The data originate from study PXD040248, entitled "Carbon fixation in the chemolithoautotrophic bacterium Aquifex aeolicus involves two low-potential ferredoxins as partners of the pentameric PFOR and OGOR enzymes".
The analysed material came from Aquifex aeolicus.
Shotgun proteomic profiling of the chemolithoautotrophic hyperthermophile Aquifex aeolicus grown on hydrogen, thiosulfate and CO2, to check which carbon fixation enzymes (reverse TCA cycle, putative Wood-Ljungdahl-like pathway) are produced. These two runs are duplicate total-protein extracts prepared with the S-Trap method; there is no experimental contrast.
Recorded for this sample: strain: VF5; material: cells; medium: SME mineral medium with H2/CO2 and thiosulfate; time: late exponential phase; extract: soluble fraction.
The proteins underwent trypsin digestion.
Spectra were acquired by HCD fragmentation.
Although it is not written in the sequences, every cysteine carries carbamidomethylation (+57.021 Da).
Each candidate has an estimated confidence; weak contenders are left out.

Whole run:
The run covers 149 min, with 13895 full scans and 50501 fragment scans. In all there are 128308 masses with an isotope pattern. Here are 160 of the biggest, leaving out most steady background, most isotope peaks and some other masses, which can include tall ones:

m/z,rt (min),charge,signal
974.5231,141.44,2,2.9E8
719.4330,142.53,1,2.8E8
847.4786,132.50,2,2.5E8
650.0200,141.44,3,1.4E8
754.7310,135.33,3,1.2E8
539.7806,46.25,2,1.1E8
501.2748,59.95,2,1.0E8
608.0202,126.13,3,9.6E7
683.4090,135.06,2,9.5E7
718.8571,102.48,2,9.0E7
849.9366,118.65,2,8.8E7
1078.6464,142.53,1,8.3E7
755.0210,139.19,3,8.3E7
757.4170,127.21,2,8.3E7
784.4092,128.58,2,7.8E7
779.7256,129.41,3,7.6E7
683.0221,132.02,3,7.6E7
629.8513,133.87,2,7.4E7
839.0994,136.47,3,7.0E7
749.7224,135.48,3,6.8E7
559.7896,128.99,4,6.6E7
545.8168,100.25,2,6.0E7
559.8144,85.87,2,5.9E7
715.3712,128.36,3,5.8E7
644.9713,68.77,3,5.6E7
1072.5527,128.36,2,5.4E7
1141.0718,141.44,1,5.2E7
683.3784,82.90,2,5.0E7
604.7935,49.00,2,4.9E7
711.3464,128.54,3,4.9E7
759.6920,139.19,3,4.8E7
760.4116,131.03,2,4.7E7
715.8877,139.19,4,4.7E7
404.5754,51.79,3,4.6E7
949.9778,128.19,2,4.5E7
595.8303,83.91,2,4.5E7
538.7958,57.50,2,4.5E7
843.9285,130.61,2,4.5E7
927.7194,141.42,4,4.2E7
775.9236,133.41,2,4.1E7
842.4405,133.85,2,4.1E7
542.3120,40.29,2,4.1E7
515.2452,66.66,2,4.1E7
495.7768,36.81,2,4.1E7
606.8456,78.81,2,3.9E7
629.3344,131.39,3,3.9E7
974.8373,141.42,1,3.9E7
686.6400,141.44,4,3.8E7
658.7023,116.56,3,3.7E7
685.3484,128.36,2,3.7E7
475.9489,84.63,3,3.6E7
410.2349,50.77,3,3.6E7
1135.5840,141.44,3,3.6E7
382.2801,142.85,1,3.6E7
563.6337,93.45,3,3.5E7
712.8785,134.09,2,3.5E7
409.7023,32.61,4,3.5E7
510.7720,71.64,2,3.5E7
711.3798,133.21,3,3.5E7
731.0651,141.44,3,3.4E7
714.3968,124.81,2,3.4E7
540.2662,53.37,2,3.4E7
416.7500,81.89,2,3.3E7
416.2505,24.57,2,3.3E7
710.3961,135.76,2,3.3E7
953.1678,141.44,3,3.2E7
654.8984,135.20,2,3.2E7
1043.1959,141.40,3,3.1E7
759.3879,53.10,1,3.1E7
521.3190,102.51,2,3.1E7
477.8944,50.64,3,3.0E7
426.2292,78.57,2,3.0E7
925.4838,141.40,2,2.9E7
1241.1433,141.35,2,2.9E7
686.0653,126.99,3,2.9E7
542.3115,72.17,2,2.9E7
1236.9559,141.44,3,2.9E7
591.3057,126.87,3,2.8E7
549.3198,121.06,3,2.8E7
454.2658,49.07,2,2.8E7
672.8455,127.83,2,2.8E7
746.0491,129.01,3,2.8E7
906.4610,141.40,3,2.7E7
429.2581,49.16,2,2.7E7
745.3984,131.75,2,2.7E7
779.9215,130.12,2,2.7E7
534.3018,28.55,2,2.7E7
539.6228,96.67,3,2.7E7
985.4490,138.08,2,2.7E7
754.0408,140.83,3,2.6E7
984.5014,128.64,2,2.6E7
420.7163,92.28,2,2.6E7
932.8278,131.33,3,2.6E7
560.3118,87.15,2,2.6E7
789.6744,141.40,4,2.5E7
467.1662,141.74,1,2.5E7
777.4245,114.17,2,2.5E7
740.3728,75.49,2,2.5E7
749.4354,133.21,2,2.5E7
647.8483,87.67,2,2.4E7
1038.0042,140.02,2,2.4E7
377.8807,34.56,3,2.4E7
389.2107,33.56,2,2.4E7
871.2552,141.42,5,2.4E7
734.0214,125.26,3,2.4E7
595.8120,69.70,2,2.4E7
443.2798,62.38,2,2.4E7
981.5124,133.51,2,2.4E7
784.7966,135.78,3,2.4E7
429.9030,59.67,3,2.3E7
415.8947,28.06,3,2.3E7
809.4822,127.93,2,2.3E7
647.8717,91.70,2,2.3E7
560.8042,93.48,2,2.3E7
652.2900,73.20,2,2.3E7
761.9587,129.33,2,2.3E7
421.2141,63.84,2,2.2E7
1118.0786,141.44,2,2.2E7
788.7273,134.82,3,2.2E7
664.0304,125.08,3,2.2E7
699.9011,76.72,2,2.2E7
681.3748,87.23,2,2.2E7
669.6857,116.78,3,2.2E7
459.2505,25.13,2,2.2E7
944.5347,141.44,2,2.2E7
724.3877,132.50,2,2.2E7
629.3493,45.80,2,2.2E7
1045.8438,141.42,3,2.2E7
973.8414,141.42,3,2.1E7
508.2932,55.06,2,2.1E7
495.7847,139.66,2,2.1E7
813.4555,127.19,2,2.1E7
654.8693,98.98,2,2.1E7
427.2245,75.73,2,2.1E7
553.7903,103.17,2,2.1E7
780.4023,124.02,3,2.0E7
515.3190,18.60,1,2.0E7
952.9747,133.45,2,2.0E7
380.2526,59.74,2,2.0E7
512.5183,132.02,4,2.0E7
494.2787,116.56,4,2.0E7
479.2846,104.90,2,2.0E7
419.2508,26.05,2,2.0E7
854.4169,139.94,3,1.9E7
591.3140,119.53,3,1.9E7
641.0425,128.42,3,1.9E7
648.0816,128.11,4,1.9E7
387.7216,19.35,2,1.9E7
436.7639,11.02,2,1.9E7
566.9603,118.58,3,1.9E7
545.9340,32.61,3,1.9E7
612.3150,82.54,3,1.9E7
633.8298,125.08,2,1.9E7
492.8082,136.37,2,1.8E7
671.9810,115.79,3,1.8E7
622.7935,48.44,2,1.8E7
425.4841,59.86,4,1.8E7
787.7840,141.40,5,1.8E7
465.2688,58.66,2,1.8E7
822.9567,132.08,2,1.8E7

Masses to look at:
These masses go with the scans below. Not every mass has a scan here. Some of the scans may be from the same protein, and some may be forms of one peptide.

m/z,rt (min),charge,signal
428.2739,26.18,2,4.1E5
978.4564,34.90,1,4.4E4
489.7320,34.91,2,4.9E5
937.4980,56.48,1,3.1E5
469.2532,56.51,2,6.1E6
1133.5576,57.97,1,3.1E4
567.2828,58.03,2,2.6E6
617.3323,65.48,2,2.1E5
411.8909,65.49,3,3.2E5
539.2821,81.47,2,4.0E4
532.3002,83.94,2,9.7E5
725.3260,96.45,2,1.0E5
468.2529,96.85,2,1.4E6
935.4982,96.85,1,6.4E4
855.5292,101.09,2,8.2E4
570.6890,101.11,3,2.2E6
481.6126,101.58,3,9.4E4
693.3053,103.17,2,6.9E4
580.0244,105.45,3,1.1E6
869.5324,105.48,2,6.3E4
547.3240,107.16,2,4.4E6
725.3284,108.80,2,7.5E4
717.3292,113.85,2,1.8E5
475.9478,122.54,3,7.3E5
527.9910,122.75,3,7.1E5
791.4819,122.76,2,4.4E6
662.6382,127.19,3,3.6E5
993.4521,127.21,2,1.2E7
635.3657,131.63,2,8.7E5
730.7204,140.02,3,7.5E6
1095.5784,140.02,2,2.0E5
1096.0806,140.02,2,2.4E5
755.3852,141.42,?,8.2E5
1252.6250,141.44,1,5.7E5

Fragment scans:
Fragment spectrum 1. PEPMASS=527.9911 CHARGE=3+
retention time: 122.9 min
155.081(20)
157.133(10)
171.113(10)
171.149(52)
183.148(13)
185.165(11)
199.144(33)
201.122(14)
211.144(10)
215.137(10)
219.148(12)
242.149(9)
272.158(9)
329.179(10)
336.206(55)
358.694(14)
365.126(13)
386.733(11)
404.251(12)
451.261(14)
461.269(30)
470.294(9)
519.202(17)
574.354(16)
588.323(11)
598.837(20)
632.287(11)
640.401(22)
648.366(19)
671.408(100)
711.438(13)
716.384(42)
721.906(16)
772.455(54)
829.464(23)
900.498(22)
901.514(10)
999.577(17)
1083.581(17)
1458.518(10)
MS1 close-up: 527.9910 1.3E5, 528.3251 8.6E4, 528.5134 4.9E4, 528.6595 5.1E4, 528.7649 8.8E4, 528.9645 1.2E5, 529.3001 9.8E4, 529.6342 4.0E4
Peak labels:
m/z 404.251: y4
m/z 461.269: y5
m/z 574.354: y6
m/z 671.408: y7
m/z 336.206: y7^2
m/z 772.455: y8
m/z 386.733: y8^2
m/z 999.577: y11
m/z 199.144: b2
m/z 470.294: b5
m/z 640.401: b7
m/z 711.438: b8
m/z 171.149: a2
m/z 171.113: int GI
m/z 183.148: int PL-CO
m/z 201.122: int VT
m/z 211.144: int PL
m/z 215.137: int IT
m/z 242.149: int IGA
m/z 272.158: int ITG
m/z 329.179: int TGIG
Sequence: VVITGIGAVTPLGTGVK [99%]

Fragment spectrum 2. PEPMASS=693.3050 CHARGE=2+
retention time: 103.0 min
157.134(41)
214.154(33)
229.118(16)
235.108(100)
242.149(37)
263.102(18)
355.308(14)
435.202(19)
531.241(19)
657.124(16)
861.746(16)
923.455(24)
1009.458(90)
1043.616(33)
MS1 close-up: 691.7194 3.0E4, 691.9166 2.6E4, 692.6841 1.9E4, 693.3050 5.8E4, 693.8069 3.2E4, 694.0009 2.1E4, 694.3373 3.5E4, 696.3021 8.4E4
Peak labels:
m/z 1009.458: y8
m/z 263.102: b2
m/z 235.108: a2
Sequence: DFNPEDFMDKK [60%]

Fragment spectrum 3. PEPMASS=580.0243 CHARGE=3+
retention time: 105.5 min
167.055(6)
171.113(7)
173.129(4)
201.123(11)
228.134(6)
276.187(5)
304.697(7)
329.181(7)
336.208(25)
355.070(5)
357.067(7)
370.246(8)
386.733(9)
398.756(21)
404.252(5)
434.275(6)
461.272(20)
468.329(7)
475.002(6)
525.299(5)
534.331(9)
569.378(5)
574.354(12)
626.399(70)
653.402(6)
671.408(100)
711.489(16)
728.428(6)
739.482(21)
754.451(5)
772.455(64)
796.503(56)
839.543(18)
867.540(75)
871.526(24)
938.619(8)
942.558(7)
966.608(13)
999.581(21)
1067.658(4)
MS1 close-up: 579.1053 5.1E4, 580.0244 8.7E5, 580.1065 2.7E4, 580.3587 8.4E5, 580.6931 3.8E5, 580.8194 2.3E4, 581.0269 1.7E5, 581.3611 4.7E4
Against scan 1, this peptide measures about 156.10 Da heavier. The peaks in common include that scan's y4, y5, y6, y7, y7^2, y8, y8^2 and y11. Moved by the same mass: that scan's b5 to 626.399 (b6 here), b7 to 796.503 (b8 here), b8 to 867.540 (b9 here).
Peak labels:
m/z 404.252: y4
m/z 461.272: y5
m/z 574.354: y6
m/z 671.408: y7
m/z 336.208: y7^2
m/z 772.455: y8
m/z 386.733: y8^2
m/z 871.526: y9
m/z 942.558: y10
m/z 999.581: y11
m/z 468.329: b4
m/z 569.378: b5
m/z 626.399: b6
m/z 739.482: b7
m/z 370.246: b7^2
m/z 796.503: b8
m/z 398.756: b8^2
m/z 867.540: b9
m/z 434.275: b9^2
m/z 966.608: b10
m/z 1067.658: b11
m/z 534.331: b11^2
m/z 653.402: y7-H2O
m/z 754.451: y8-H2O
m/z 276.187: b5-H2O^2
m/z 304.697: b6-H2O^2
m/z 711.489: a7
m/z 839.543: a9
m/z 938.619: a10
m/z 171.113: int GI
m/z 173.129: int VT-CO
m/z 201.123: int VT
m/z 228.134: int GIG
m/z 329.181: int TGIG
Sequence: RVVITGIGAVTPLGTGVK [99%]

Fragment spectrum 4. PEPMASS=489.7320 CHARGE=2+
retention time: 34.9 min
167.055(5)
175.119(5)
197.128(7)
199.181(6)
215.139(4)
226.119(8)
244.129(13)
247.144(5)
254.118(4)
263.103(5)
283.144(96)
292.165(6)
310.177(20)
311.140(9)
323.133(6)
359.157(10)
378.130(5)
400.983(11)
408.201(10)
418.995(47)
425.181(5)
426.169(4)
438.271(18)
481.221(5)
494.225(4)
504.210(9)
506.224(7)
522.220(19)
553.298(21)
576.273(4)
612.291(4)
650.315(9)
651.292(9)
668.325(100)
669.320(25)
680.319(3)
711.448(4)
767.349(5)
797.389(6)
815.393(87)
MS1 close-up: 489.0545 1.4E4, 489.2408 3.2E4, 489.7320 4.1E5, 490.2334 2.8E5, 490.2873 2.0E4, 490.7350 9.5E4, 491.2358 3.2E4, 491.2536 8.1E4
Peak labels:
m/z 310.177: y2
m/z 438.271: y3
m/z 553.298: y4
m/z 668.325: y5
m/z 815.393: y6
m/z 408.201: y6^2
m/z 311.140: b2
m/z 426.169: b3
m/z 292.165: y2-H2O
m/z 650.315: y5-H2O
m/z 651.292: y5-NH3
m/z 797.389: y6-H2O
m/z 283.144: a2
m/z 481.221: parent-NH3^2
m/z 244.129: int DK
m/z 263.103: int FD
m/z 359.157: int DDK
m/z 378.130: int FDD
m/z 506.224: int FDDK
m/z 522.220: int DDKY
Sequence: YFDDKYK [99%]

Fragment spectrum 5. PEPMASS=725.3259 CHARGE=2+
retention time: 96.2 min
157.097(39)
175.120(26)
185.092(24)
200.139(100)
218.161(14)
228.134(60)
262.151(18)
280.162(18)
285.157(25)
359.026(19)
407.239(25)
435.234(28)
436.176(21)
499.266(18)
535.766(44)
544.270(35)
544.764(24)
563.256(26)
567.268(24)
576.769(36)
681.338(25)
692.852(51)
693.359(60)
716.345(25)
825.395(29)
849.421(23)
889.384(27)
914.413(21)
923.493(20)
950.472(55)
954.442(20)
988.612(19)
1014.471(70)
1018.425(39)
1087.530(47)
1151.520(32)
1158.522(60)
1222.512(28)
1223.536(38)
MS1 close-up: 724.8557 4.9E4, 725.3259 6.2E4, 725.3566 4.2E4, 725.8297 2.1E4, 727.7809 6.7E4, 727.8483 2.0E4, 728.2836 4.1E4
Peak labels:
m/z 563.256: y5
m/z 889.384: y7
m/z 1018.425: y8
m/z 1222.512: y10
m/z 228.134: b2
m/z 285.157: b3
m/z 1158.522: y10-CH4SO
m/z 200.139: a2
Sequence: NLGFEYYSM(+15.99)GRP [90%]

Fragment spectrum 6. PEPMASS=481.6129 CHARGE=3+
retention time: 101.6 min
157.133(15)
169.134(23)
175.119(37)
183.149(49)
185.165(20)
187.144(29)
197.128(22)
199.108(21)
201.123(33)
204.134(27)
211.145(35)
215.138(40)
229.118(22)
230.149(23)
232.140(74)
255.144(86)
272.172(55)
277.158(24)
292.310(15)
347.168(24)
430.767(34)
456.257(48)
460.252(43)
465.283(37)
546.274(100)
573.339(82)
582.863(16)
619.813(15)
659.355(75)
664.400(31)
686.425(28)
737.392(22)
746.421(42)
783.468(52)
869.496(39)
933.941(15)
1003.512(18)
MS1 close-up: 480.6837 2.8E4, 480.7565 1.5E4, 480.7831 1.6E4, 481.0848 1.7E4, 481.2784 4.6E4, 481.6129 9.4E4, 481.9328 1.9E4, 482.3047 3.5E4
Peak labels:
m/z 175.119: y1
m/z 232.140: y2
m/z 347.168: y3
m/z 460.252: y4
m/z 573.339: y5
m/z 686.425: y6
m/z 783.468: y7
m/z 546.274: b4
m/z 659.355: b5
m/z 869.496: b7
m/z 183.149: int LP-CO
m/z 201.123: int ID-CO
m/z 211.145: int LP
m/z 229.118: int ID
Sequence: RLM(+15.99)ELPIIIDGR selected as M+1 [99%]

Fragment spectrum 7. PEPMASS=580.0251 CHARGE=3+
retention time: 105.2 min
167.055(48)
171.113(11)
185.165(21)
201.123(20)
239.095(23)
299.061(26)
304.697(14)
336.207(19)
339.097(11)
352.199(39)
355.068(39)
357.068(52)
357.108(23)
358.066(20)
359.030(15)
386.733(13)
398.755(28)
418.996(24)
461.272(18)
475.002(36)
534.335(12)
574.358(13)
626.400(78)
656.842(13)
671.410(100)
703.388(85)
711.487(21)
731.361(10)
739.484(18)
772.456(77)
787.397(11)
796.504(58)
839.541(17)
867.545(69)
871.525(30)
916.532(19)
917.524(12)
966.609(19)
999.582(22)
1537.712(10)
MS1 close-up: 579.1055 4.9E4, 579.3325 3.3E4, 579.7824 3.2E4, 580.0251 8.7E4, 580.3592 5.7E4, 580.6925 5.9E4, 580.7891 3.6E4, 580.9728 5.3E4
Same precursor as scan 3 and at about the same time. The peaks in common include scan 3's y5, y6, y7, y7^2, y8, y8^2, y9 and y11.
Peak labels:
m/z 461.272: y5
m/z 574.358: y6
m/z 671.410: y7
m/z 336.207: y7^2
m/z 772.456: y8
m/z 386.733: y8^2
m/z 871.525: y9
m/z 999.582: y11
m/z 626.400: b6
m/z 739.484: b7
m/z 796.504: b8
m/z 398.755: b8^2
m/z 867.545: b9
m/z 966.609: b10
m/z 534.335: b11^2
m/z 304.697: b6-H2O^2
m/z 711.487: a7
m/z 171.113: int GI
m/z 201.123: int VT
Sequence: RVVITGIGAVTPLGTGVK [90%]

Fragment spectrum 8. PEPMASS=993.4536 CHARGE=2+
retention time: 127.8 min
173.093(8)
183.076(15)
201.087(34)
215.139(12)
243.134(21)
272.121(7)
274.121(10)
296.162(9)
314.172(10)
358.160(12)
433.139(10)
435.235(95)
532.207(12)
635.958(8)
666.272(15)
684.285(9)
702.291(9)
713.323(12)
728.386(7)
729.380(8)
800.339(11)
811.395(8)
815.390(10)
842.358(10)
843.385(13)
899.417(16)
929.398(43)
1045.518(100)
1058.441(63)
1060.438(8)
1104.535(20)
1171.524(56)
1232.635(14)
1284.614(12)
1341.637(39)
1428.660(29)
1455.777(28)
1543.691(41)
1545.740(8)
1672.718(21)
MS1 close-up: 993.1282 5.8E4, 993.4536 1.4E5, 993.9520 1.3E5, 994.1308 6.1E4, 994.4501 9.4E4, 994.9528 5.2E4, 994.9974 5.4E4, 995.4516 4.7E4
Peak labels:
m/z 435.235: y3
m/z 713.323: y5
m/z 842.358: y6
m/z 929.398: y7
m/z 1058.441: y8
m/z 1171.524: y9
m/z 1284.614: y10
m/z 1341.637: y11
m/z 1428.660: y12
m/z 1543.691: y13
m/z 1672.718: y14
m/z 201.087: b2
m/z 314.172: b3
m/z 702.291: b7
m/z 183.076: b2-H2O
m/z 296.162: b3-H2O
m/z 684.285: b7-H2O
m/z 173.093: a2
m/z 215.139: int LE-CO
m/z 243.134: int LE
m/z 358.160: int LED
Sequence: EALEDSGLLESEYDPYR [99%]

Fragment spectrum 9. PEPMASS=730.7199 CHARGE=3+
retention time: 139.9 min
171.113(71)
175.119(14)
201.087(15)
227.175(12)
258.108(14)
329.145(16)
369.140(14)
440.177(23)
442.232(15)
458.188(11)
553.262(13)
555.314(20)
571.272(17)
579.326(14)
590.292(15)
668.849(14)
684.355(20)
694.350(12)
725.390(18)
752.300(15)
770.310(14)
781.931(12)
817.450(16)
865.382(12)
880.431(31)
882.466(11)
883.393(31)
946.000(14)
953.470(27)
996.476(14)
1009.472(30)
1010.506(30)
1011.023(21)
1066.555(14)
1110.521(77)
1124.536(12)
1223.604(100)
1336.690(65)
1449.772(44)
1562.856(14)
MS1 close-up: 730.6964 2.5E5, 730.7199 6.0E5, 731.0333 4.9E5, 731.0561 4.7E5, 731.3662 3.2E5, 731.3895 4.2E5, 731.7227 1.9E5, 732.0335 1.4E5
Peak labels:
m/z 175.119: y1
m/z 579.326: y4
m/z 694.350: y5
m/z 880.431: y6
m/z 1009.472: y7
m/z 1110.521: y8
m/z 1223.604: y9
m/z 1336.690: y10
m/z 668.849: y10^2
m/z 1449.772: y11
m/z 725.390: y11^2
m/z 1562.856: y12
m/z 781.931: y12^2
m/z 817.450: y13^2
m/z 946.000: y16^2
m/z 171.113: b2
m/z 201.087: int AE
m/z 227.175: int LL
m/z 258.108: int EGA
m/z 329.145: int GAEA
Sequence: AVEGAEALLILTEWDEFKR [99%]
Probably mixed in: HWDETTLLQISYLWEQK [z=3] - y4 590.292, b6 770.310, b7 883.393, y7 953.470, b8 996.476, y8 1066.555, b9 1124.536

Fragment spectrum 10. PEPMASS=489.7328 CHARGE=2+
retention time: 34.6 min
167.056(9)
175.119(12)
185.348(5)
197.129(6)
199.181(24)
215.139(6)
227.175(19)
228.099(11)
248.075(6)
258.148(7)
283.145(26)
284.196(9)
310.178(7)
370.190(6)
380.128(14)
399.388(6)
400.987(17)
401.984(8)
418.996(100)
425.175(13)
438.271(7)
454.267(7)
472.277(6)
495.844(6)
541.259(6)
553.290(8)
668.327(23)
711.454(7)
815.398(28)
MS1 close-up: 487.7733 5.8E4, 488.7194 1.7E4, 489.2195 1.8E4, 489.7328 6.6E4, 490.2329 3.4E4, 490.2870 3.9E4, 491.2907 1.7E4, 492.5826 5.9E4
The same precursor as scan 4 and at about the same time. Recurring here: scan 4's y2, y3, y4, y5 and y6.
Peak labels:
m/z 310.178: y2
m/z 438.271: y3
m/z 553.290: y4
m/z 668.327: y5
m/z 815.398: y6
m/z 283.145: a2
Sequence: YFDDKYK [99%]

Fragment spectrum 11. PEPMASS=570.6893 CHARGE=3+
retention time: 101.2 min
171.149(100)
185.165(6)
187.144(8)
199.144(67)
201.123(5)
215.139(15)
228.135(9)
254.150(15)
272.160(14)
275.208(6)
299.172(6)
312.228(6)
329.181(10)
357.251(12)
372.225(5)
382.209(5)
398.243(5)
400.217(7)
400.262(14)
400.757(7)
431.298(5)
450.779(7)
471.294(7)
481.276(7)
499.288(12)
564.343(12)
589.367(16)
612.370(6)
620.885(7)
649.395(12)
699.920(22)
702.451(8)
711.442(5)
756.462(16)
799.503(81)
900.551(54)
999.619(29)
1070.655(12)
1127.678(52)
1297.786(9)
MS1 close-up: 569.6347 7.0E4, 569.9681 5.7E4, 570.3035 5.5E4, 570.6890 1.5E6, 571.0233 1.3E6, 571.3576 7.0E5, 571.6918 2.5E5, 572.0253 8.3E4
Against scan 1, this peptide measures about 128.09 Da heavier. Shared peaks include that scan's b2 and b8. Moved by the same mass, divided by the ion's charge: scan 1's y5 to 589.367 (y6 here), y6 to 702.451 (y7 here), y7 to 799.503 (y8 here), y8 to 900.551 (y9 here), y8^2 to 450.779 (y9^2 here).
Peak labels:
m/z 275.208: y2
m/z 431.298: y4
m/z 589.367: y6
m/z 702.451: y7
m/z 799.503: y8
m/z 900.551: y9
m/z 450.779: y9^2
m/z 999.619: y10
m/z 1070.655: y11
m/z 1127.678: y12
m/z 564.343: y12^2
m/z 620.885: y13^2
m/z 1297.786: y14
m/z 649.395: y14^2
m/z 699.920: y15^2
m/z 756.462: y16^2
m/z 199.144: b2
m/z 312.228: b3
m/z 711.442: b8
m/z 357.251: y3-NH3
m/z 612.370: y13-NH3^2
m/z 171.149: a2
m/z 187.144: int IT-CO
m/z 201.123: int VT
m/z 215.139: int IT
m/z 228.135: int GIG
m/z 254.150: int ITG-H2O
m/z 272.160: int ITG
m/z 299.172: int GIGA
m/z 329.181: int TGIG
Sequence: VVITGIGAVTPLGTGVKK [99%]

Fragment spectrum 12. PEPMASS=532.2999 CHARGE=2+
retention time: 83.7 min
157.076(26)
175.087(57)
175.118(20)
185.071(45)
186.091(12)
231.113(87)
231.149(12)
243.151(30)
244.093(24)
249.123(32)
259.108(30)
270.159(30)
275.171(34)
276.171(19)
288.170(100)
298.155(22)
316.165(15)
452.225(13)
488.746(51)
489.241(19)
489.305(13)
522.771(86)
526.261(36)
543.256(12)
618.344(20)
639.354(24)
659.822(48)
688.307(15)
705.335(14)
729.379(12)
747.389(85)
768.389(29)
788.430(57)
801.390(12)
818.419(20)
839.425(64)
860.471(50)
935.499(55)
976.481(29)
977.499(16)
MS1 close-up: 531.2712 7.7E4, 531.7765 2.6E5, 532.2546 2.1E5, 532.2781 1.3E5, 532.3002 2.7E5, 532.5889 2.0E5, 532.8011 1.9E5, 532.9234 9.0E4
Peak labels:
m/z 788.430: y6
m/z 935.499: y7
m/z 276.171: b2
m/z 705.335: b5
m/z 818.419: b6
m/z 688.307: b5-NH3
m/z 801.390: b6-NH3
Sequence: KFWENLVK [90%]
Probably mixed in: EFGGEVHAEISYTR [z=3] - y1 175.118, y4 526.261, y6 768.389, y7 839.425, y8 976.481

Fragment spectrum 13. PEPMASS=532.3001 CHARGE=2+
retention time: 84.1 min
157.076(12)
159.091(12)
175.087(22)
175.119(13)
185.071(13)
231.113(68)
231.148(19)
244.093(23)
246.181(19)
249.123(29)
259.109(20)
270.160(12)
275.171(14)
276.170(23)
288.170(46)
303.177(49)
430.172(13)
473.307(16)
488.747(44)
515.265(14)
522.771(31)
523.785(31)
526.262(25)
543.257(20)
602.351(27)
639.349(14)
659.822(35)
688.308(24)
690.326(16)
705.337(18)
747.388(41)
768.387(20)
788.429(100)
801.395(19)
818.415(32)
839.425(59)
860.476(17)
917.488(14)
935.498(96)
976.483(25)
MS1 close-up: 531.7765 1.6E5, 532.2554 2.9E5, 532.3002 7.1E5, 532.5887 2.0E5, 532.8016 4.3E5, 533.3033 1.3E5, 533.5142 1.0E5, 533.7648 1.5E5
Same precursor as scan 12 and at about the same time. Shared peaks include that scan's b2, b5, b6, y6 and y7.
Peak labels:
m/z 246.181: y2
m/z 473.307: y4
m/z 602.351: y5
m/z 788.429: y6
m/z 935.498: y7
m/z 276.170: b2
m/z 705.337: b5
m/z 818.415: b6
m/z 917.488: b7
m/z 688.308: b5-NH3
m/z 801.395: b6-NH3
m/z 523.785: parent-NH3^2
m/z 430.172: int WEN
m/z 543.257: int WENL
m/z 159.091: imm(W)
Sequence: KFWENLVK [99%]
Probably mixed in: EFGGEVHAEISYTR [z=3] - y1 175.119, y4 526.262, y5 639.349, y6 768.387, y7 839.425, y8 976.483

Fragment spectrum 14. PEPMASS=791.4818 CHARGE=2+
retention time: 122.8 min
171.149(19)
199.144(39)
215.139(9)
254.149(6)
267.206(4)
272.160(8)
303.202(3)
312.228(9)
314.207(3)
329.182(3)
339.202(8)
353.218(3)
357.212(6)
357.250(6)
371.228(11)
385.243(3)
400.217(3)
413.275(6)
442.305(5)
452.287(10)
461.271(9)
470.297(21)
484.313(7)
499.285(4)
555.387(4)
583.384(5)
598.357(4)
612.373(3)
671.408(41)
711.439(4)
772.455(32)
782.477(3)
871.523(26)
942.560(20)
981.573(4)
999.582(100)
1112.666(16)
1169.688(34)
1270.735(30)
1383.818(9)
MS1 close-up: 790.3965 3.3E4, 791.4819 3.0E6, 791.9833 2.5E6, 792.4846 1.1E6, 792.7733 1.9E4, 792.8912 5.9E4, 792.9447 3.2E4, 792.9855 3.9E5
Same neutral mass as scan 1, at another charge and at about the same time. Recurring here: scan 1's b2, b5, b8, y5, y7, y8 and y11.
Peak labels:
m/z 303.202: y3
m/z 461.271: y5
m/z 671.408: y7
m/z 772.455: y8
m/z 871.523: y9
m/z 942.560: y10
m/z 999.582: y11
m/z 1112.666: y12
m/z 1169.688: y13
m/z 1270.735: y14
m/z 1383.818: y15
m/z 199.144: b2
m/z 312.228: b3
m/z 413.275: b4
m/z 470.297: b5
m/z 583.384: b6
m/z 711.439: b8
m/z 981.573: y11-H2O
m/z 452.287: b5-H2O
m/z 171.149: a2
m/z 555.387: a6
m/z 782.477: parent-H2O^2
m/z 215.139: int IT
m/z 254.149: int ITG-H2O
m/z 272.160: int ITG
m/z 314.207: int VIT
m/z 329.182: int TGIG
m/z 371.228: int VITG
m/z 385.243: int ITGI
Sequence: VVITGIGAVTPLGTGVK [99%]

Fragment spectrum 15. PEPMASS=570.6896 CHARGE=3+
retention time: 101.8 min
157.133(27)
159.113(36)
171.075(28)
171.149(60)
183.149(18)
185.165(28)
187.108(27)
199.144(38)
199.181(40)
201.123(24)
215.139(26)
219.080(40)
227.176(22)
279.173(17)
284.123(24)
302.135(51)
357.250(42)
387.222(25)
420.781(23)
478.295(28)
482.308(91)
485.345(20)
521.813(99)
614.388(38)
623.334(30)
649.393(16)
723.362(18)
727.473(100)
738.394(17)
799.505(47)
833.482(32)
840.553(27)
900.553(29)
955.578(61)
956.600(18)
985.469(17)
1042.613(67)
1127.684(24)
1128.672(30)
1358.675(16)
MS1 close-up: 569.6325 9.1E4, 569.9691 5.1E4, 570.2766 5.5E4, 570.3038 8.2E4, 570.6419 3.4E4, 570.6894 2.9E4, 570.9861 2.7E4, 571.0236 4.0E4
Same precursor as scan 11. Recurring here: scan 11's b2, y8, y9, y12 and y14^2.
Peak labels:
m/z 799.505: y8
m/z 900.553: y9
m/z 1127.684: y12
m/z 649.393: y14^2
m/z 199.144: b2
m/z 357.250: y3-NH3
m/z 171.149: a2
Sequence: VVITGIGAVTPLGTGVKK [90%]

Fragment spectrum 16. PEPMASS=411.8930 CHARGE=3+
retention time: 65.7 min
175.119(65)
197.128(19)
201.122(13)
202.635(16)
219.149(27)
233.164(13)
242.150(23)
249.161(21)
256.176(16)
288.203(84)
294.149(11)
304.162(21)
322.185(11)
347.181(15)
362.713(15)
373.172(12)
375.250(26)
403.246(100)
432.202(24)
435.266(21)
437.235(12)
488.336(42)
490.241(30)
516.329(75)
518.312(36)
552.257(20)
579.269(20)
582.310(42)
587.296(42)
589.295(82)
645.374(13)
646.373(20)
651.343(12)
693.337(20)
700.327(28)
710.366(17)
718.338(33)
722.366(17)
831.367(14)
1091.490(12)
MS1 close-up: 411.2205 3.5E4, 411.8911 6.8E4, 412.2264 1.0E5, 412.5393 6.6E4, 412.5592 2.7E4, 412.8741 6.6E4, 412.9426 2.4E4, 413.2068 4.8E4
Peak labels:
m/z 175.119: y1
m/z 288.203: y2
m/z 589.295: y5
m/z 718.338: y6
m/z 256.176: b2
m/z 403.246: b3
m/z 516.329: b4
m/z 645.374: b5
m/z 700.327: y6-H2O
m/z 375.250: a3
m/z 488.336: a4
Sequence: RVFIEGEDLR [98%]

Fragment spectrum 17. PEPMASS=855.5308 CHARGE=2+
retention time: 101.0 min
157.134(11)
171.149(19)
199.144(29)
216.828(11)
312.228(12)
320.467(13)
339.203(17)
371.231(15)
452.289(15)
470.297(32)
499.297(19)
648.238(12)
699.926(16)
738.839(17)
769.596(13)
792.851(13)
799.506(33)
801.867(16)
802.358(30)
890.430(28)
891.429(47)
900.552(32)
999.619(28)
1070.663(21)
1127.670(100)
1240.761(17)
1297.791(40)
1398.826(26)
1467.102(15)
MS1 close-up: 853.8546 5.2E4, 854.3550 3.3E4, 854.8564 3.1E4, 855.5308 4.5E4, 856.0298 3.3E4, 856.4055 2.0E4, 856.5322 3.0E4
The same neutral mass as scan 15, in a different charge state. The peaks in common include scan 15's b2, y8, y9 and y12.
Peak labels:
m/z 799.506: y8
m/z 900.552: y9
m/z 999.619: y10
m/z 1070.663: y11
m/z 1127.670: y12
m/z 1240.761: y13
m/z 1297.791: y14
m/z 1398.826: y15
m/z 699.926: y15^2
m/z 199.144: b2
m/z 312.228: b3
m/z 470.297: b5
m/z 452.289: b5-H2O
m/z 171.149: a2
m/z 371.231: int VITG
Sequence: VVITGIGAVTPLGTGVKK [99%]

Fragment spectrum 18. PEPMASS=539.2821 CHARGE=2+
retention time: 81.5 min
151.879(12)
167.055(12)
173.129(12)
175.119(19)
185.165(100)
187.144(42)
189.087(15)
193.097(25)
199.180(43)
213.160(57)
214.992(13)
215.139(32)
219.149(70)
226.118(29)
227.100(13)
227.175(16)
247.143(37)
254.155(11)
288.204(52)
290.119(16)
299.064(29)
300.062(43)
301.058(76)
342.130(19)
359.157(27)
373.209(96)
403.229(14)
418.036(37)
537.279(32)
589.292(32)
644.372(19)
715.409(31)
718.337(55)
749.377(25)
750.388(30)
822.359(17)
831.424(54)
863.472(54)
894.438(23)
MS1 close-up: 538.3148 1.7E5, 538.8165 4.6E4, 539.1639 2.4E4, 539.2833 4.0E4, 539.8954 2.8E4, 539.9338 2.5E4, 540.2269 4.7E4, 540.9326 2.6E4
Against scan 16, this peptide measures about 156.11 Da lighter. The peaks in common include that scan's y1, y2, y5 and y6. Moved by the same mass: scan 16's b3 to 247.143 (b2 here).
Peak labels:
m/z 175.119: y1
m/z 288.204: y2
m/z 403.229: y3
m/z 589.292: y5
m/z 718.337: y6
m/z 831.424: y7
m/z 247.143: b2
m/z 219.149: a2
Sequence: VFIEGEDLR [99%]

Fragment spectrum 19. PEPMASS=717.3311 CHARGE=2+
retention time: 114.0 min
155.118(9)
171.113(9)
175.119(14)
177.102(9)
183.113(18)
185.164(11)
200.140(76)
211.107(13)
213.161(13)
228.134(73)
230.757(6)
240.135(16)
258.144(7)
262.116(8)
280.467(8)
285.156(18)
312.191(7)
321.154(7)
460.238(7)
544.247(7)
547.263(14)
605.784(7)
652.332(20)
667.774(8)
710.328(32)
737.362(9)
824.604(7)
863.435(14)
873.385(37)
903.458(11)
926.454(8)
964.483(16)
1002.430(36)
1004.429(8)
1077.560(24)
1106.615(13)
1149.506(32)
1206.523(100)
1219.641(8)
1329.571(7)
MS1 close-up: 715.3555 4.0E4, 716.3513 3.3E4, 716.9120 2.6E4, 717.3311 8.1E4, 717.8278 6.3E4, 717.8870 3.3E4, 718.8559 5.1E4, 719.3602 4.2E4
Against scan 5, the neutral mass is about 15.99 Da lighter. Recurring here: that scan's b2 and b3. Shifted by that mass: scan 5's y5 to 547.263, y7 to 873.385, y8 to 1002.430, y10 to 1206.523.
Peak labels:
m/z 460.238: y4
m/z 547.263: y5
m/z 710.328: y6
m/z 873.385: y7
m/z 1002.430: y8
m/z 1149.506: y9
m/z 1206.523: y10
m/z 228.134: b2
m/z 285.156: b3
m/z 211.107: b2-NH3
m/z 544.247: b5-NH3
m/z 200.140: a2
m/z 171.113: int LG
Sequence: NLGFEYYSMGRP [99%]

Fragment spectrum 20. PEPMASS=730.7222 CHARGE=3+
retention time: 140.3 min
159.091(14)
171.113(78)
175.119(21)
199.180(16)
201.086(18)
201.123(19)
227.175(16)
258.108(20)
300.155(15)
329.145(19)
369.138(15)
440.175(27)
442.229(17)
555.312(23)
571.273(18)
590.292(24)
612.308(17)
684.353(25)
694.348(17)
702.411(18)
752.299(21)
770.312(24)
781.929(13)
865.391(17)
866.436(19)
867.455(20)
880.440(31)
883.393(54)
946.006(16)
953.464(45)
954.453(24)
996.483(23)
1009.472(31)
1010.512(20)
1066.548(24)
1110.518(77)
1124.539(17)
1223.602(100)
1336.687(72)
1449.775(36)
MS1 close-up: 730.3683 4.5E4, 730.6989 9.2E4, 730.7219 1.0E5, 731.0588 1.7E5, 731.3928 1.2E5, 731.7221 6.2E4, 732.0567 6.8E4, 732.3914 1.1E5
Same precursor as scan 9 and at about the same time. Shared peaks include that scan's y6, y7, y8, y9, y10, y11, y12^2 and y16^2.
Peak labels:
m/z 175.119: y1
m/z 694.348: y5
m/z 880.440: y6
m/z 1009.472: y7
m/z 1110.518: y8
m/z 1223.602: y9
m/z 612.308: y9^2
m/z 1336.687: y10
m/z 1449.775: y11
m/z 781.929: y12^2
m/z 946.006: y16^2
m/z 1010.512: y17^2
m/z 171.113: b2
m/z 300.155: b3
m/z 199.180: int LL-CO
m/z 201.086: int AE
m/z 227.175: int LL
m/z 258.108: int EGA
m/z 329.145: int GAEA
m/z 159.091: imm(W)
Sequence: AVEGAEALLILTEWDEFKR [99%]
Probably mixed in: HWDETTLLQISYLWEQK [z=3] - y4 590.292, b6 770.312, y6 866.436, b7 883.393, b8 996.483, y8 1066.548, b9 1124.539

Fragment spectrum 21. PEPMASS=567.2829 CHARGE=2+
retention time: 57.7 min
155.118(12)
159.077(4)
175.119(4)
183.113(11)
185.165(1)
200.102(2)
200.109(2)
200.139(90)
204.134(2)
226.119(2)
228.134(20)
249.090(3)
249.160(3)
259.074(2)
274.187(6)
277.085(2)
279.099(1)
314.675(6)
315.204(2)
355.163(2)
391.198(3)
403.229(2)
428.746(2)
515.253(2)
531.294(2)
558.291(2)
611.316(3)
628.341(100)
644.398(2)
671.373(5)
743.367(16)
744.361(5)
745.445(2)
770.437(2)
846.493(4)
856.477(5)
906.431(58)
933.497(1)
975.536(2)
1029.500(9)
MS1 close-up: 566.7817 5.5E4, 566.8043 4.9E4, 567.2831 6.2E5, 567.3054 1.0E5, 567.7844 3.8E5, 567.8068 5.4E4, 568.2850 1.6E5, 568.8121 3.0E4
Peak labels:
m/z 175.119: y1
m/z 274.187: y2
m/z 403.229: y3
m/z 628.341: y5
m/z 314.675: y5^2
m/z 743.367: y6
m/z 906.431: y7
m/z 228.134: b2
m/z 391.198: b3
m/z 611.316: y5-NH3
m/z 200.139: a2
m/z 226.119: int PQ
m/z 279.099: int YD
m/z 355.163: int PQE
Sequence: NIYDPQEVR [99%]

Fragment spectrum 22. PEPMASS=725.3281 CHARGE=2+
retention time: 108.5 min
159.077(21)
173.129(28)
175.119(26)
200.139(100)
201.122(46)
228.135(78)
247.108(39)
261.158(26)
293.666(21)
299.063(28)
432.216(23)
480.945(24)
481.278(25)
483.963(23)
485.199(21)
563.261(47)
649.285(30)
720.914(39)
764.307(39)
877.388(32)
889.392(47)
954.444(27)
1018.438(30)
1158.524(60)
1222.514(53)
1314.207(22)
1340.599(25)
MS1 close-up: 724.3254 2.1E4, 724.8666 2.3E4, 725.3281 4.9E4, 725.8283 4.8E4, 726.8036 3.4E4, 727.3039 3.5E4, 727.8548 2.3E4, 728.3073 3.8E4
The same precursor as scan 5, but 12 min later. The peaks in common include that scan's b2, y5, y7, y8 and y10.
Peak labels:
m/z 563.261: y5
m/z 889.392: y7
m/z 1018.438: y8
m/z 1222.514: y10
m/z 228.135: b2
m/z 432.216: b4
m/z 1158.524: y10-CH4SO
m/z 200.139: a2
Sequence: NLGFEYYSM(+15.99)GRP [90%]

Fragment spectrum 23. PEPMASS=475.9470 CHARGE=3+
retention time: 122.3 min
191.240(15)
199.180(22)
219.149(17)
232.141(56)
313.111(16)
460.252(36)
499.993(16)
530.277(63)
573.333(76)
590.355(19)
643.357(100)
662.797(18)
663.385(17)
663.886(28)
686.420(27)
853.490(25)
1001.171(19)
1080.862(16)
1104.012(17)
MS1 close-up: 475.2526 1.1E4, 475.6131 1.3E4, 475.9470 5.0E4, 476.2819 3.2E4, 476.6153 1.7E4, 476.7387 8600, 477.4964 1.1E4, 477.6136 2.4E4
Peak labels:
m/z 232.141: y2
m/z 460.252: y4
m/z 573.333: y5
m/z 686.420: y6
m/z 530.277: b4
m/z 643.357: b5
m/z 853.490: b7
Sequence: RLMELPIIIDGR [99%]

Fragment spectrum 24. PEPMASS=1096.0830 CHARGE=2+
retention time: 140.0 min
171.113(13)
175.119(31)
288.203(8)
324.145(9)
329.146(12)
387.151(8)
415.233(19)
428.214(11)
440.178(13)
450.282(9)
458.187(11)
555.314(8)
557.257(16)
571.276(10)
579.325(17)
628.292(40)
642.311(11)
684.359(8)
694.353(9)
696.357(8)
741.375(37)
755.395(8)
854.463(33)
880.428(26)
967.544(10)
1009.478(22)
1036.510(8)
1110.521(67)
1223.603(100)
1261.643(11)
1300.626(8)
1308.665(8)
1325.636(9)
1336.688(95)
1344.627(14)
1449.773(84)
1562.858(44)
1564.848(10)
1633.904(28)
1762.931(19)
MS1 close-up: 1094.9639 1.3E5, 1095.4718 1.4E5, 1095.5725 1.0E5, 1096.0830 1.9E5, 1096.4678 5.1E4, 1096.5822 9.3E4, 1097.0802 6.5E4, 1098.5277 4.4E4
Peak labels:
m/z 175.119: y1
m/z 450.282: y3
m/z 579.325: y4
m/z 694.353: y5
m/z 880.428: y6
m/z 1009.478: y7
m/z 1110.521: y8
m/z 1223.603: y9
m/z 1336.688: y10
m/z 1449.773: y11
m/z 1562.858: y12
m/z 1633.904: y13
m/z 1762.931: y14
m/z 171.113: b2
m/z 428.214: b5
m/z 557.257: b6
m/z 628.292: b7
m/z 741.375: b8
m/z 854.463: b9
m/z 967.544: b10
m/z 329.146: int GAEA
m/z 387.151: int EGAE
Sequence: AVEGAEALLILTEWDEFKR selected as M+1 [90%]

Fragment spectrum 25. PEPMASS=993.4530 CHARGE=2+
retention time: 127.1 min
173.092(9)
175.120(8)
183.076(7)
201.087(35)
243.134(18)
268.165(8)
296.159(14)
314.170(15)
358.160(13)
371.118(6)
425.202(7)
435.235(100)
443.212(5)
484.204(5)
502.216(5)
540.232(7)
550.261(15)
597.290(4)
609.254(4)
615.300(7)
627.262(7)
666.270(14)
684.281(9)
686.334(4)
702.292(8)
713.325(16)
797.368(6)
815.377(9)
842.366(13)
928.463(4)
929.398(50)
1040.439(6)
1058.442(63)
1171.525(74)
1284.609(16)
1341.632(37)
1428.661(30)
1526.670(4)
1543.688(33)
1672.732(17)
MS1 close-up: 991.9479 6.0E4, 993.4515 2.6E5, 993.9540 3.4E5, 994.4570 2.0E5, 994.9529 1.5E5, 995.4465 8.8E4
Same precursor as scan 8. The peaks in common include scan 8's y7, y8, y9, y10, y11, y12, y13 and y14.
Peak labels:
m/z 175.120: y1
m/z 435.235: y3
m/z 550.261: y4
m/z 713.325: y5
m/z 842.366: y6
m/z 929.398: y7
m/z 1058.442: y8
m/z 1171.525: y9
m/z 1284.609: y10
m/z 1341.632: y11
m/z 1428.661: y12
m/z 1543.688: y13
m/z 1672.732: y14
m/z 201.087: b2
m/z 314.170: b3
m/z 443.212: b4
m/z 702.292: b7
m/z 815.377: b8
m/z 928.463: b9
m/z 1040.439: y8-H2O
m/z 1526.670: y13-NH3
m/z 183.076: b2-H2O
m/z 296.159: b3-H2O
m/z 425.202: b4-H2O
m/z 540.232: b5-H2O
m/z 627.262: b6-H2O
m/z 684.281: b7-H2O
m/z 797.368: b8-H2O
m/z 173.092: a2
m/z 243.134: int LE
m/z 358.160: int LED
Sequence: EALEDSGLLESEYDPYR [99%]

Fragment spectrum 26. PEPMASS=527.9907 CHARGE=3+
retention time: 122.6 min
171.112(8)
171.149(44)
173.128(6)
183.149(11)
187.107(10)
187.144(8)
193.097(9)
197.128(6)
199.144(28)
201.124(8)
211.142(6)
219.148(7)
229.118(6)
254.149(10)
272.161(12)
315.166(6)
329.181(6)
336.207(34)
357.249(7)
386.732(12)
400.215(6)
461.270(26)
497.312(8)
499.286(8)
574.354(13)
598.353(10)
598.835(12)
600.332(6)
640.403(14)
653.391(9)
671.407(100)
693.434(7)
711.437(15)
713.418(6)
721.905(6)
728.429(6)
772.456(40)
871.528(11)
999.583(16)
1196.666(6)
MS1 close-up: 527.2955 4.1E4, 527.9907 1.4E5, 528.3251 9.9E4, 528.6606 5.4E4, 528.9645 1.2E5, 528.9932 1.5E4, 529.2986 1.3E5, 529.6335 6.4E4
Same precursor as scan 1 and at about the same time. The peaks in common include scan 1's b8, y5, y6, y7, y7^2, y8, y8^2 and y11.
Peak labels:
m/z 461.270: y5
m/z 574.354: y6
m/z 671.407: y7
m/z 336.207: y7^2
m/z 772.456: y8
m/z 386.732: y8^2
m/z 871.528: y9
m/z 999.583: y11
m/z 199.144: b2
m/z 640.403: b7
m/z 711.437: b8
m/z 653.391: y7-H2O
m/z 693.434: b8-H2O
m/z 171.149: a2
m/z 171.112: int GI
m/z 173.128: int VT-CO
m/z 183.149: int PL-CO
m/z 201.124: int VT
m/z 211.142: int PL
m/z 254.149: int ITG-H2O
m/z 272.161: int ITG
m/z 315.166: int GTGV
m/z 329.181: int TGIG
Sequence: VVITGIGAVTPLGTGVK [99%]

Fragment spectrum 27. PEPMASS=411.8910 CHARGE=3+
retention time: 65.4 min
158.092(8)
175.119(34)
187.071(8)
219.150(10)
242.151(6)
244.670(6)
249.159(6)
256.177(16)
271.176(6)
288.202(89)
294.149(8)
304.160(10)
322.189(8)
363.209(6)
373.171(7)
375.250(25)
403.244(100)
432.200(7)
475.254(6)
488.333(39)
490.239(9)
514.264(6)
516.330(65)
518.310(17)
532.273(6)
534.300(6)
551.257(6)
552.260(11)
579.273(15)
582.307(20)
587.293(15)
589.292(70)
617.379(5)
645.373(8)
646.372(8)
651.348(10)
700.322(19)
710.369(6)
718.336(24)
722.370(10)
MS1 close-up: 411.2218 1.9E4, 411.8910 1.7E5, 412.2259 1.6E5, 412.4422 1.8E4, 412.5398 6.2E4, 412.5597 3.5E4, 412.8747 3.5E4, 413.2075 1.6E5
Same precursor as scan 16 and at about the same time. The peaks in common include that scan's b2, b3, b4, b5, y1, y2, y5 and y6.
Peak labels:
m/z 175.119: y1
m/z 288.202: y2
m/z 532.273: y4
m/z 589.292: y5
m/z 718.336: y6
m/z 256.177: b2
m/z 403.244: b3
m/z 516.330: b4
m/z 645.373: b5
m/z 158.092: y1-NH3
m/z 271.176: y2-NH3
m/z 514.264: y4-H2O
m/z 700.322: y6-H2O
m/z 375.250: a3
m/z 488.333: a4
m/z 617.379: a5
m/z 187.071: int EG
Sequence: RVFIEGEDLR [99%]

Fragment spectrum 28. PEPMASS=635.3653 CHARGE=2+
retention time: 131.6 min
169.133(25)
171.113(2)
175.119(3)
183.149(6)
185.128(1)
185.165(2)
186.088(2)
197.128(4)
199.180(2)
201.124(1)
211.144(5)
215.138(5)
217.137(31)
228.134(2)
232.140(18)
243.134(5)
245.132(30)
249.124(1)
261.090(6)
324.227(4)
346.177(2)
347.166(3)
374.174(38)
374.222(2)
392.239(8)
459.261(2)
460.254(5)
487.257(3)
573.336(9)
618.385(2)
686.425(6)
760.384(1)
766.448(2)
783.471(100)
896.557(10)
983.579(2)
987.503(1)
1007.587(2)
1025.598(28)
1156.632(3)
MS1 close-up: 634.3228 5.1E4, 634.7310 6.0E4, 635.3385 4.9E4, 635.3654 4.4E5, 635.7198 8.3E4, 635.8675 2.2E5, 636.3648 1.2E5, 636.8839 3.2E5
Relative to scan 23, the neutral mass is about 156.10 Da lighter. The peaks in common include that scan's y2, y4, y5 and y6. Shifted by that mass: scan 23's b4 to 374.174 (b3 here), b5 to 487.257 (b4 here).
Peak labels:
m/z 175.119: y1
m/z 232.140: y2
m/z 347.166: y3
m/z 460.254: y4
m/z 573.336: y5
m/z 686.425: y6
m/z 783.471: y7
m/z 392.239: y7^2
m/z 896.557: y8
m/z 1025.598: y9
m/z 1156.632: y10
m/z 245.132: b2
m/z 374.174: b3
m/z 487.257: b4
m/z 766.448: y7-NH3
m/z 1007.587: y9-H2O
m/z 217.137: a2
m/z 346.177: a3
m/z 459.261: a4
m/z 183.149: int LP-CO
m/z 211.144: int LP
m/z 215.138: int EL-CO
m/z 243.134: int EL
m/z 261.090: int ME
m/z 324.227: int LPI
Sequence: LMELPIIIDGR [99%]

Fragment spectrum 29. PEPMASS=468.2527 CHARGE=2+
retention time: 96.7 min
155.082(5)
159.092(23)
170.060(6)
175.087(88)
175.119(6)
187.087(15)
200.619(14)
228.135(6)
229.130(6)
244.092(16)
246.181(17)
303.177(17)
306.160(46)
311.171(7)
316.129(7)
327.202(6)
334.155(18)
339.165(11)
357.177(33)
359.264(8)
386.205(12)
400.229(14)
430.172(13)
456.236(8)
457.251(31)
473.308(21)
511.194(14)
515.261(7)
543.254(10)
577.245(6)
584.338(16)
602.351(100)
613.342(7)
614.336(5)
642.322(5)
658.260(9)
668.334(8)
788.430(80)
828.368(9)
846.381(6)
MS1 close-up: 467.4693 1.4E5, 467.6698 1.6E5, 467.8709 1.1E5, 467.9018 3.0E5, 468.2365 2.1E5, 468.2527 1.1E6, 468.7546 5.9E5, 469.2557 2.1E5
Relative to scan 13, the neutral mass is about 128.09 Da lighter. Recurring here: that scan's y2, y4, y5 and y6. Moved by the same mass: scan 13's b5 to 577.245 (b4 here).
Peak labels:
m/z 246.181: y2
m/z 359.264: y3
m/z 473.308: y4
m/z 602.351: y5
m/z 788.430: y6
m/z 334.155: b2
m/z 577.245: b4
m/z 584.338: y5-H2O
m/z 386.205: y6-NH3^2
m/z 306.160: a2
m/z 228.135: int NL
m/z 244.092: int EN
m/z 316.129: int WE
m/z 327.202: int NLV
m/z 339.165: int ENL-H2O
m/z 357.177: int ENL
m/z 430.172: int WEN
m/z 543.254: int WENL
m/z 159.092: imm(W)
Sequence: FWENLVK [99%]
Probably mixed in: EDFHFIGVGPAGR [z=3] - y1 175.119, y3 303.177, y4 400.229, y5 457.251, y7 613.342, b7 846.381

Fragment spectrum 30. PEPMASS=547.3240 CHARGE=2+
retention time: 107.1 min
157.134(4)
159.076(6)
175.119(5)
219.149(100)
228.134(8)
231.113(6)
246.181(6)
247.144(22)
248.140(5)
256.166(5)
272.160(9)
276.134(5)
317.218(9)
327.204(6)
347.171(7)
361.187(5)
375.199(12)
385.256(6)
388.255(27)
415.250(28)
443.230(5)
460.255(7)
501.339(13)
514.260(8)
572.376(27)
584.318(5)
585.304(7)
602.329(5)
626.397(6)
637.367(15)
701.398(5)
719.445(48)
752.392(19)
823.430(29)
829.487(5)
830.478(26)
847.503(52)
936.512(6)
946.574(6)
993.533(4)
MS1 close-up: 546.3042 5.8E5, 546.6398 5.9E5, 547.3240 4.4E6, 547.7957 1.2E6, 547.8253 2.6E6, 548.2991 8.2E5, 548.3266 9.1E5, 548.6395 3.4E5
Peak labels:
m/z 246.181: y2
m/z 317.218: y3
m/z 388.255: y4
m/z 501.339: y5
m/z 572.376: y6
m/z 719.445: y7
m/z 847.503: y8
m/z 946.574: y9
m/z 247.144: b2
m/z 375.199: b3
m/z 830.478: y8-NH3
m/z 219.149: a2
m/z 228.134: int VQ
m/z 248.140: int QF-CO
m/z 256.166: int AIA
m/z 276.134: int QF
m/z 327.204: int AIAA
m/z 347.171: int QFA
m/z 460.255: int QFAI
Sequence: FVQFAIAAVK [99%]

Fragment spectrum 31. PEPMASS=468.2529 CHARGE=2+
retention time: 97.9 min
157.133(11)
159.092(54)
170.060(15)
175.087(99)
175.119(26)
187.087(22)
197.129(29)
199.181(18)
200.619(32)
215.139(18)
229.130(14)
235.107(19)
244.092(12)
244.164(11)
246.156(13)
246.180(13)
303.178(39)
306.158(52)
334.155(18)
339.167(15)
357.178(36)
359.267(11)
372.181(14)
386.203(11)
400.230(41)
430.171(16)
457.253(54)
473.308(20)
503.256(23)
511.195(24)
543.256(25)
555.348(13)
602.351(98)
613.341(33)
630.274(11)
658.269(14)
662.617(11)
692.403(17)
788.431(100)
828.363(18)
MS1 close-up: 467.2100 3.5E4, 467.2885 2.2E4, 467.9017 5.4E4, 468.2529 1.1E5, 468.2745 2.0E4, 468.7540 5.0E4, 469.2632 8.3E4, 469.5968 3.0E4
The same precursor as scan 29. Shared peaks include that scan's b2, y2, y3, y4, y5 and y6.
Peak labels:
m/z 246.180: y2
m/z 359.267: y3
m/z 473.308: y4
m/z 602.351: y5
m/z 788.431: y6
m/z 334.155: b2
m/z 386.203: y6-NH3^2
m/z 306.158: a2
m/z 339.167: int ENL-H2O
m/z 357.178: int ENL
m/z 430.171: int WEN
m/z 543.256: int WENL
m/z 159.092: imm(W)
Sequence: FWENLVK [99%]

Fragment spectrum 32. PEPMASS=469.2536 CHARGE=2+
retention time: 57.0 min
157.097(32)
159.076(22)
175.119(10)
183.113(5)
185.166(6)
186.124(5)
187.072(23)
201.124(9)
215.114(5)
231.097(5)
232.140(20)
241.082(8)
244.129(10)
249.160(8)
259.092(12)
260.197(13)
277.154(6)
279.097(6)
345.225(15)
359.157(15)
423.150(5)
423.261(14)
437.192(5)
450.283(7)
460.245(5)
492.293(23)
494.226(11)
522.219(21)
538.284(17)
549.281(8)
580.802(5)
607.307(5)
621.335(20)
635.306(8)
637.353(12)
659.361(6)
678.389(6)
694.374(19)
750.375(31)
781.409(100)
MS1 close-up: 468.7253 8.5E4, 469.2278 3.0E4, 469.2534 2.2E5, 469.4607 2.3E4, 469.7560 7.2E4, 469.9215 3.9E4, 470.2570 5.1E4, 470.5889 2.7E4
Peak labels:
m/z 260.197: y2
m/z 423.261: y3
m/z 538.284: y4
m/z 637.353: y5
m/z 694.374: y6
m/z 781.409: y7
m/z 157.097: b2
m/z 244.129: b3
m/z 460.245: parent-H2O^2
m/z 359.157: int SGVD
Sequence: GVSGVDYIK [99%]

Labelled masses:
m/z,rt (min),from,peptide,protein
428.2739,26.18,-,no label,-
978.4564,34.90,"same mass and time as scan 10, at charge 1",YFDDKYK,nsd
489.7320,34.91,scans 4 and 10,YFDDKYK,nsd
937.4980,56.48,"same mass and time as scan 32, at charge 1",GVSGVDYIK,fabF
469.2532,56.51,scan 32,GVSGVDYIK,fabF
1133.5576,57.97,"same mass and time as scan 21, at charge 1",NIYDPQEVR,nsd
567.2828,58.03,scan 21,NIYDPQEVR,nsd
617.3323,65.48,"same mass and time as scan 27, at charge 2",RVFIEGEDLR,nsd
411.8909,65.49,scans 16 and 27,RVFIEGEDLR,nsd
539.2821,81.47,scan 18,VFIEGEDLR,nsd
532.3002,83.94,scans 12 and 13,KFWENLVK,fabF
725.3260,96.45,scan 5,NLGFEYYSM(+15.99)GRP,nsd
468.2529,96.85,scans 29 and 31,FWENLVK,fabF
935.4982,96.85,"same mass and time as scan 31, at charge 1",FWENLVK,fabF
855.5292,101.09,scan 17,VVITGIGAVTPLGTGVKK,fabF
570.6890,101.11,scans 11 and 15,VVITGIGAVTPLGTGVKK,fabF
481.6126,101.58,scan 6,RLM(+15.99)ELPIIIDGR selected as M+1,nsd
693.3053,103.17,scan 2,DFNPEDFMDKK (uncertain),"fabF, if the peptide is right"
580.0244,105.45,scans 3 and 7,RVVITGIGAVTPLGTGVK,fabF
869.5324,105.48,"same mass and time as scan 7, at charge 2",RVVITGIGAVTPLGTGVK,fabF
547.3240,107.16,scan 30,FVQFAIAAVK,fabF
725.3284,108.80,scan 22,NLGFEYYSM(+15.99)GRP,nsd
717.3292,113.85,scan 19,NLGFEYYSMGRP,nsd
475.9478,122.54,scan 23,RLMELPIIIDGR,nsd
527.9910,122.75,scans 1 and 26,VVITGIGAVTPLGTGVK,fabF
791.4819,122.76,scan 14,VVITGIGAVTPLGTGVK,fabF
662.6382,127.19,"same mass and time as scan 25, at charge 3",EALEDSGLLESEYDPYR,fabF
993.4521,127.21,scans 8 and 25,EALEDSGLLESEYDPYR,fabF
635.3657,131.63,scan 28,LMELPIIIDGR,nsd
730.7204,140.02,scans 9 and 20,AVEGAEALLILTEWDEFKR,nsd
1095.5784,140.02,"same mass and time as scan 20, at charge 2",AVEGAEALLILTEWDEFKR,nsd
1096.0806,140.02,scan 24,AVEGAEALLILTEWDEFKR selected as M+1,nsd
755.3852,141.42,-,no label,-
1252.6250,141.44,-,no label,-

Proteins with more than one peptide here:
- Scans 1, 3, 7, 8, 11, 12, 13, 14, 15, 17, 25, 26, 29, 30, 31 and 32: 8 peptides of 3-oxoacyl-[acyl-carrier-protein] synthase 2 (fabF, O67612). These scans cover residues 4-38 and 75-101 of its 415 residues. Scan 2 may belong here too.
- Scans 4, 5, 6, 9, 10, 16, 18, 19, 20, 21, 22, 23, 24, 27 and 28: 8 peptides of UDP-glucose 6-dehydrogenase (nsd, O66443). These scans cover residues 362-397 and 405-437 of its 437 residues.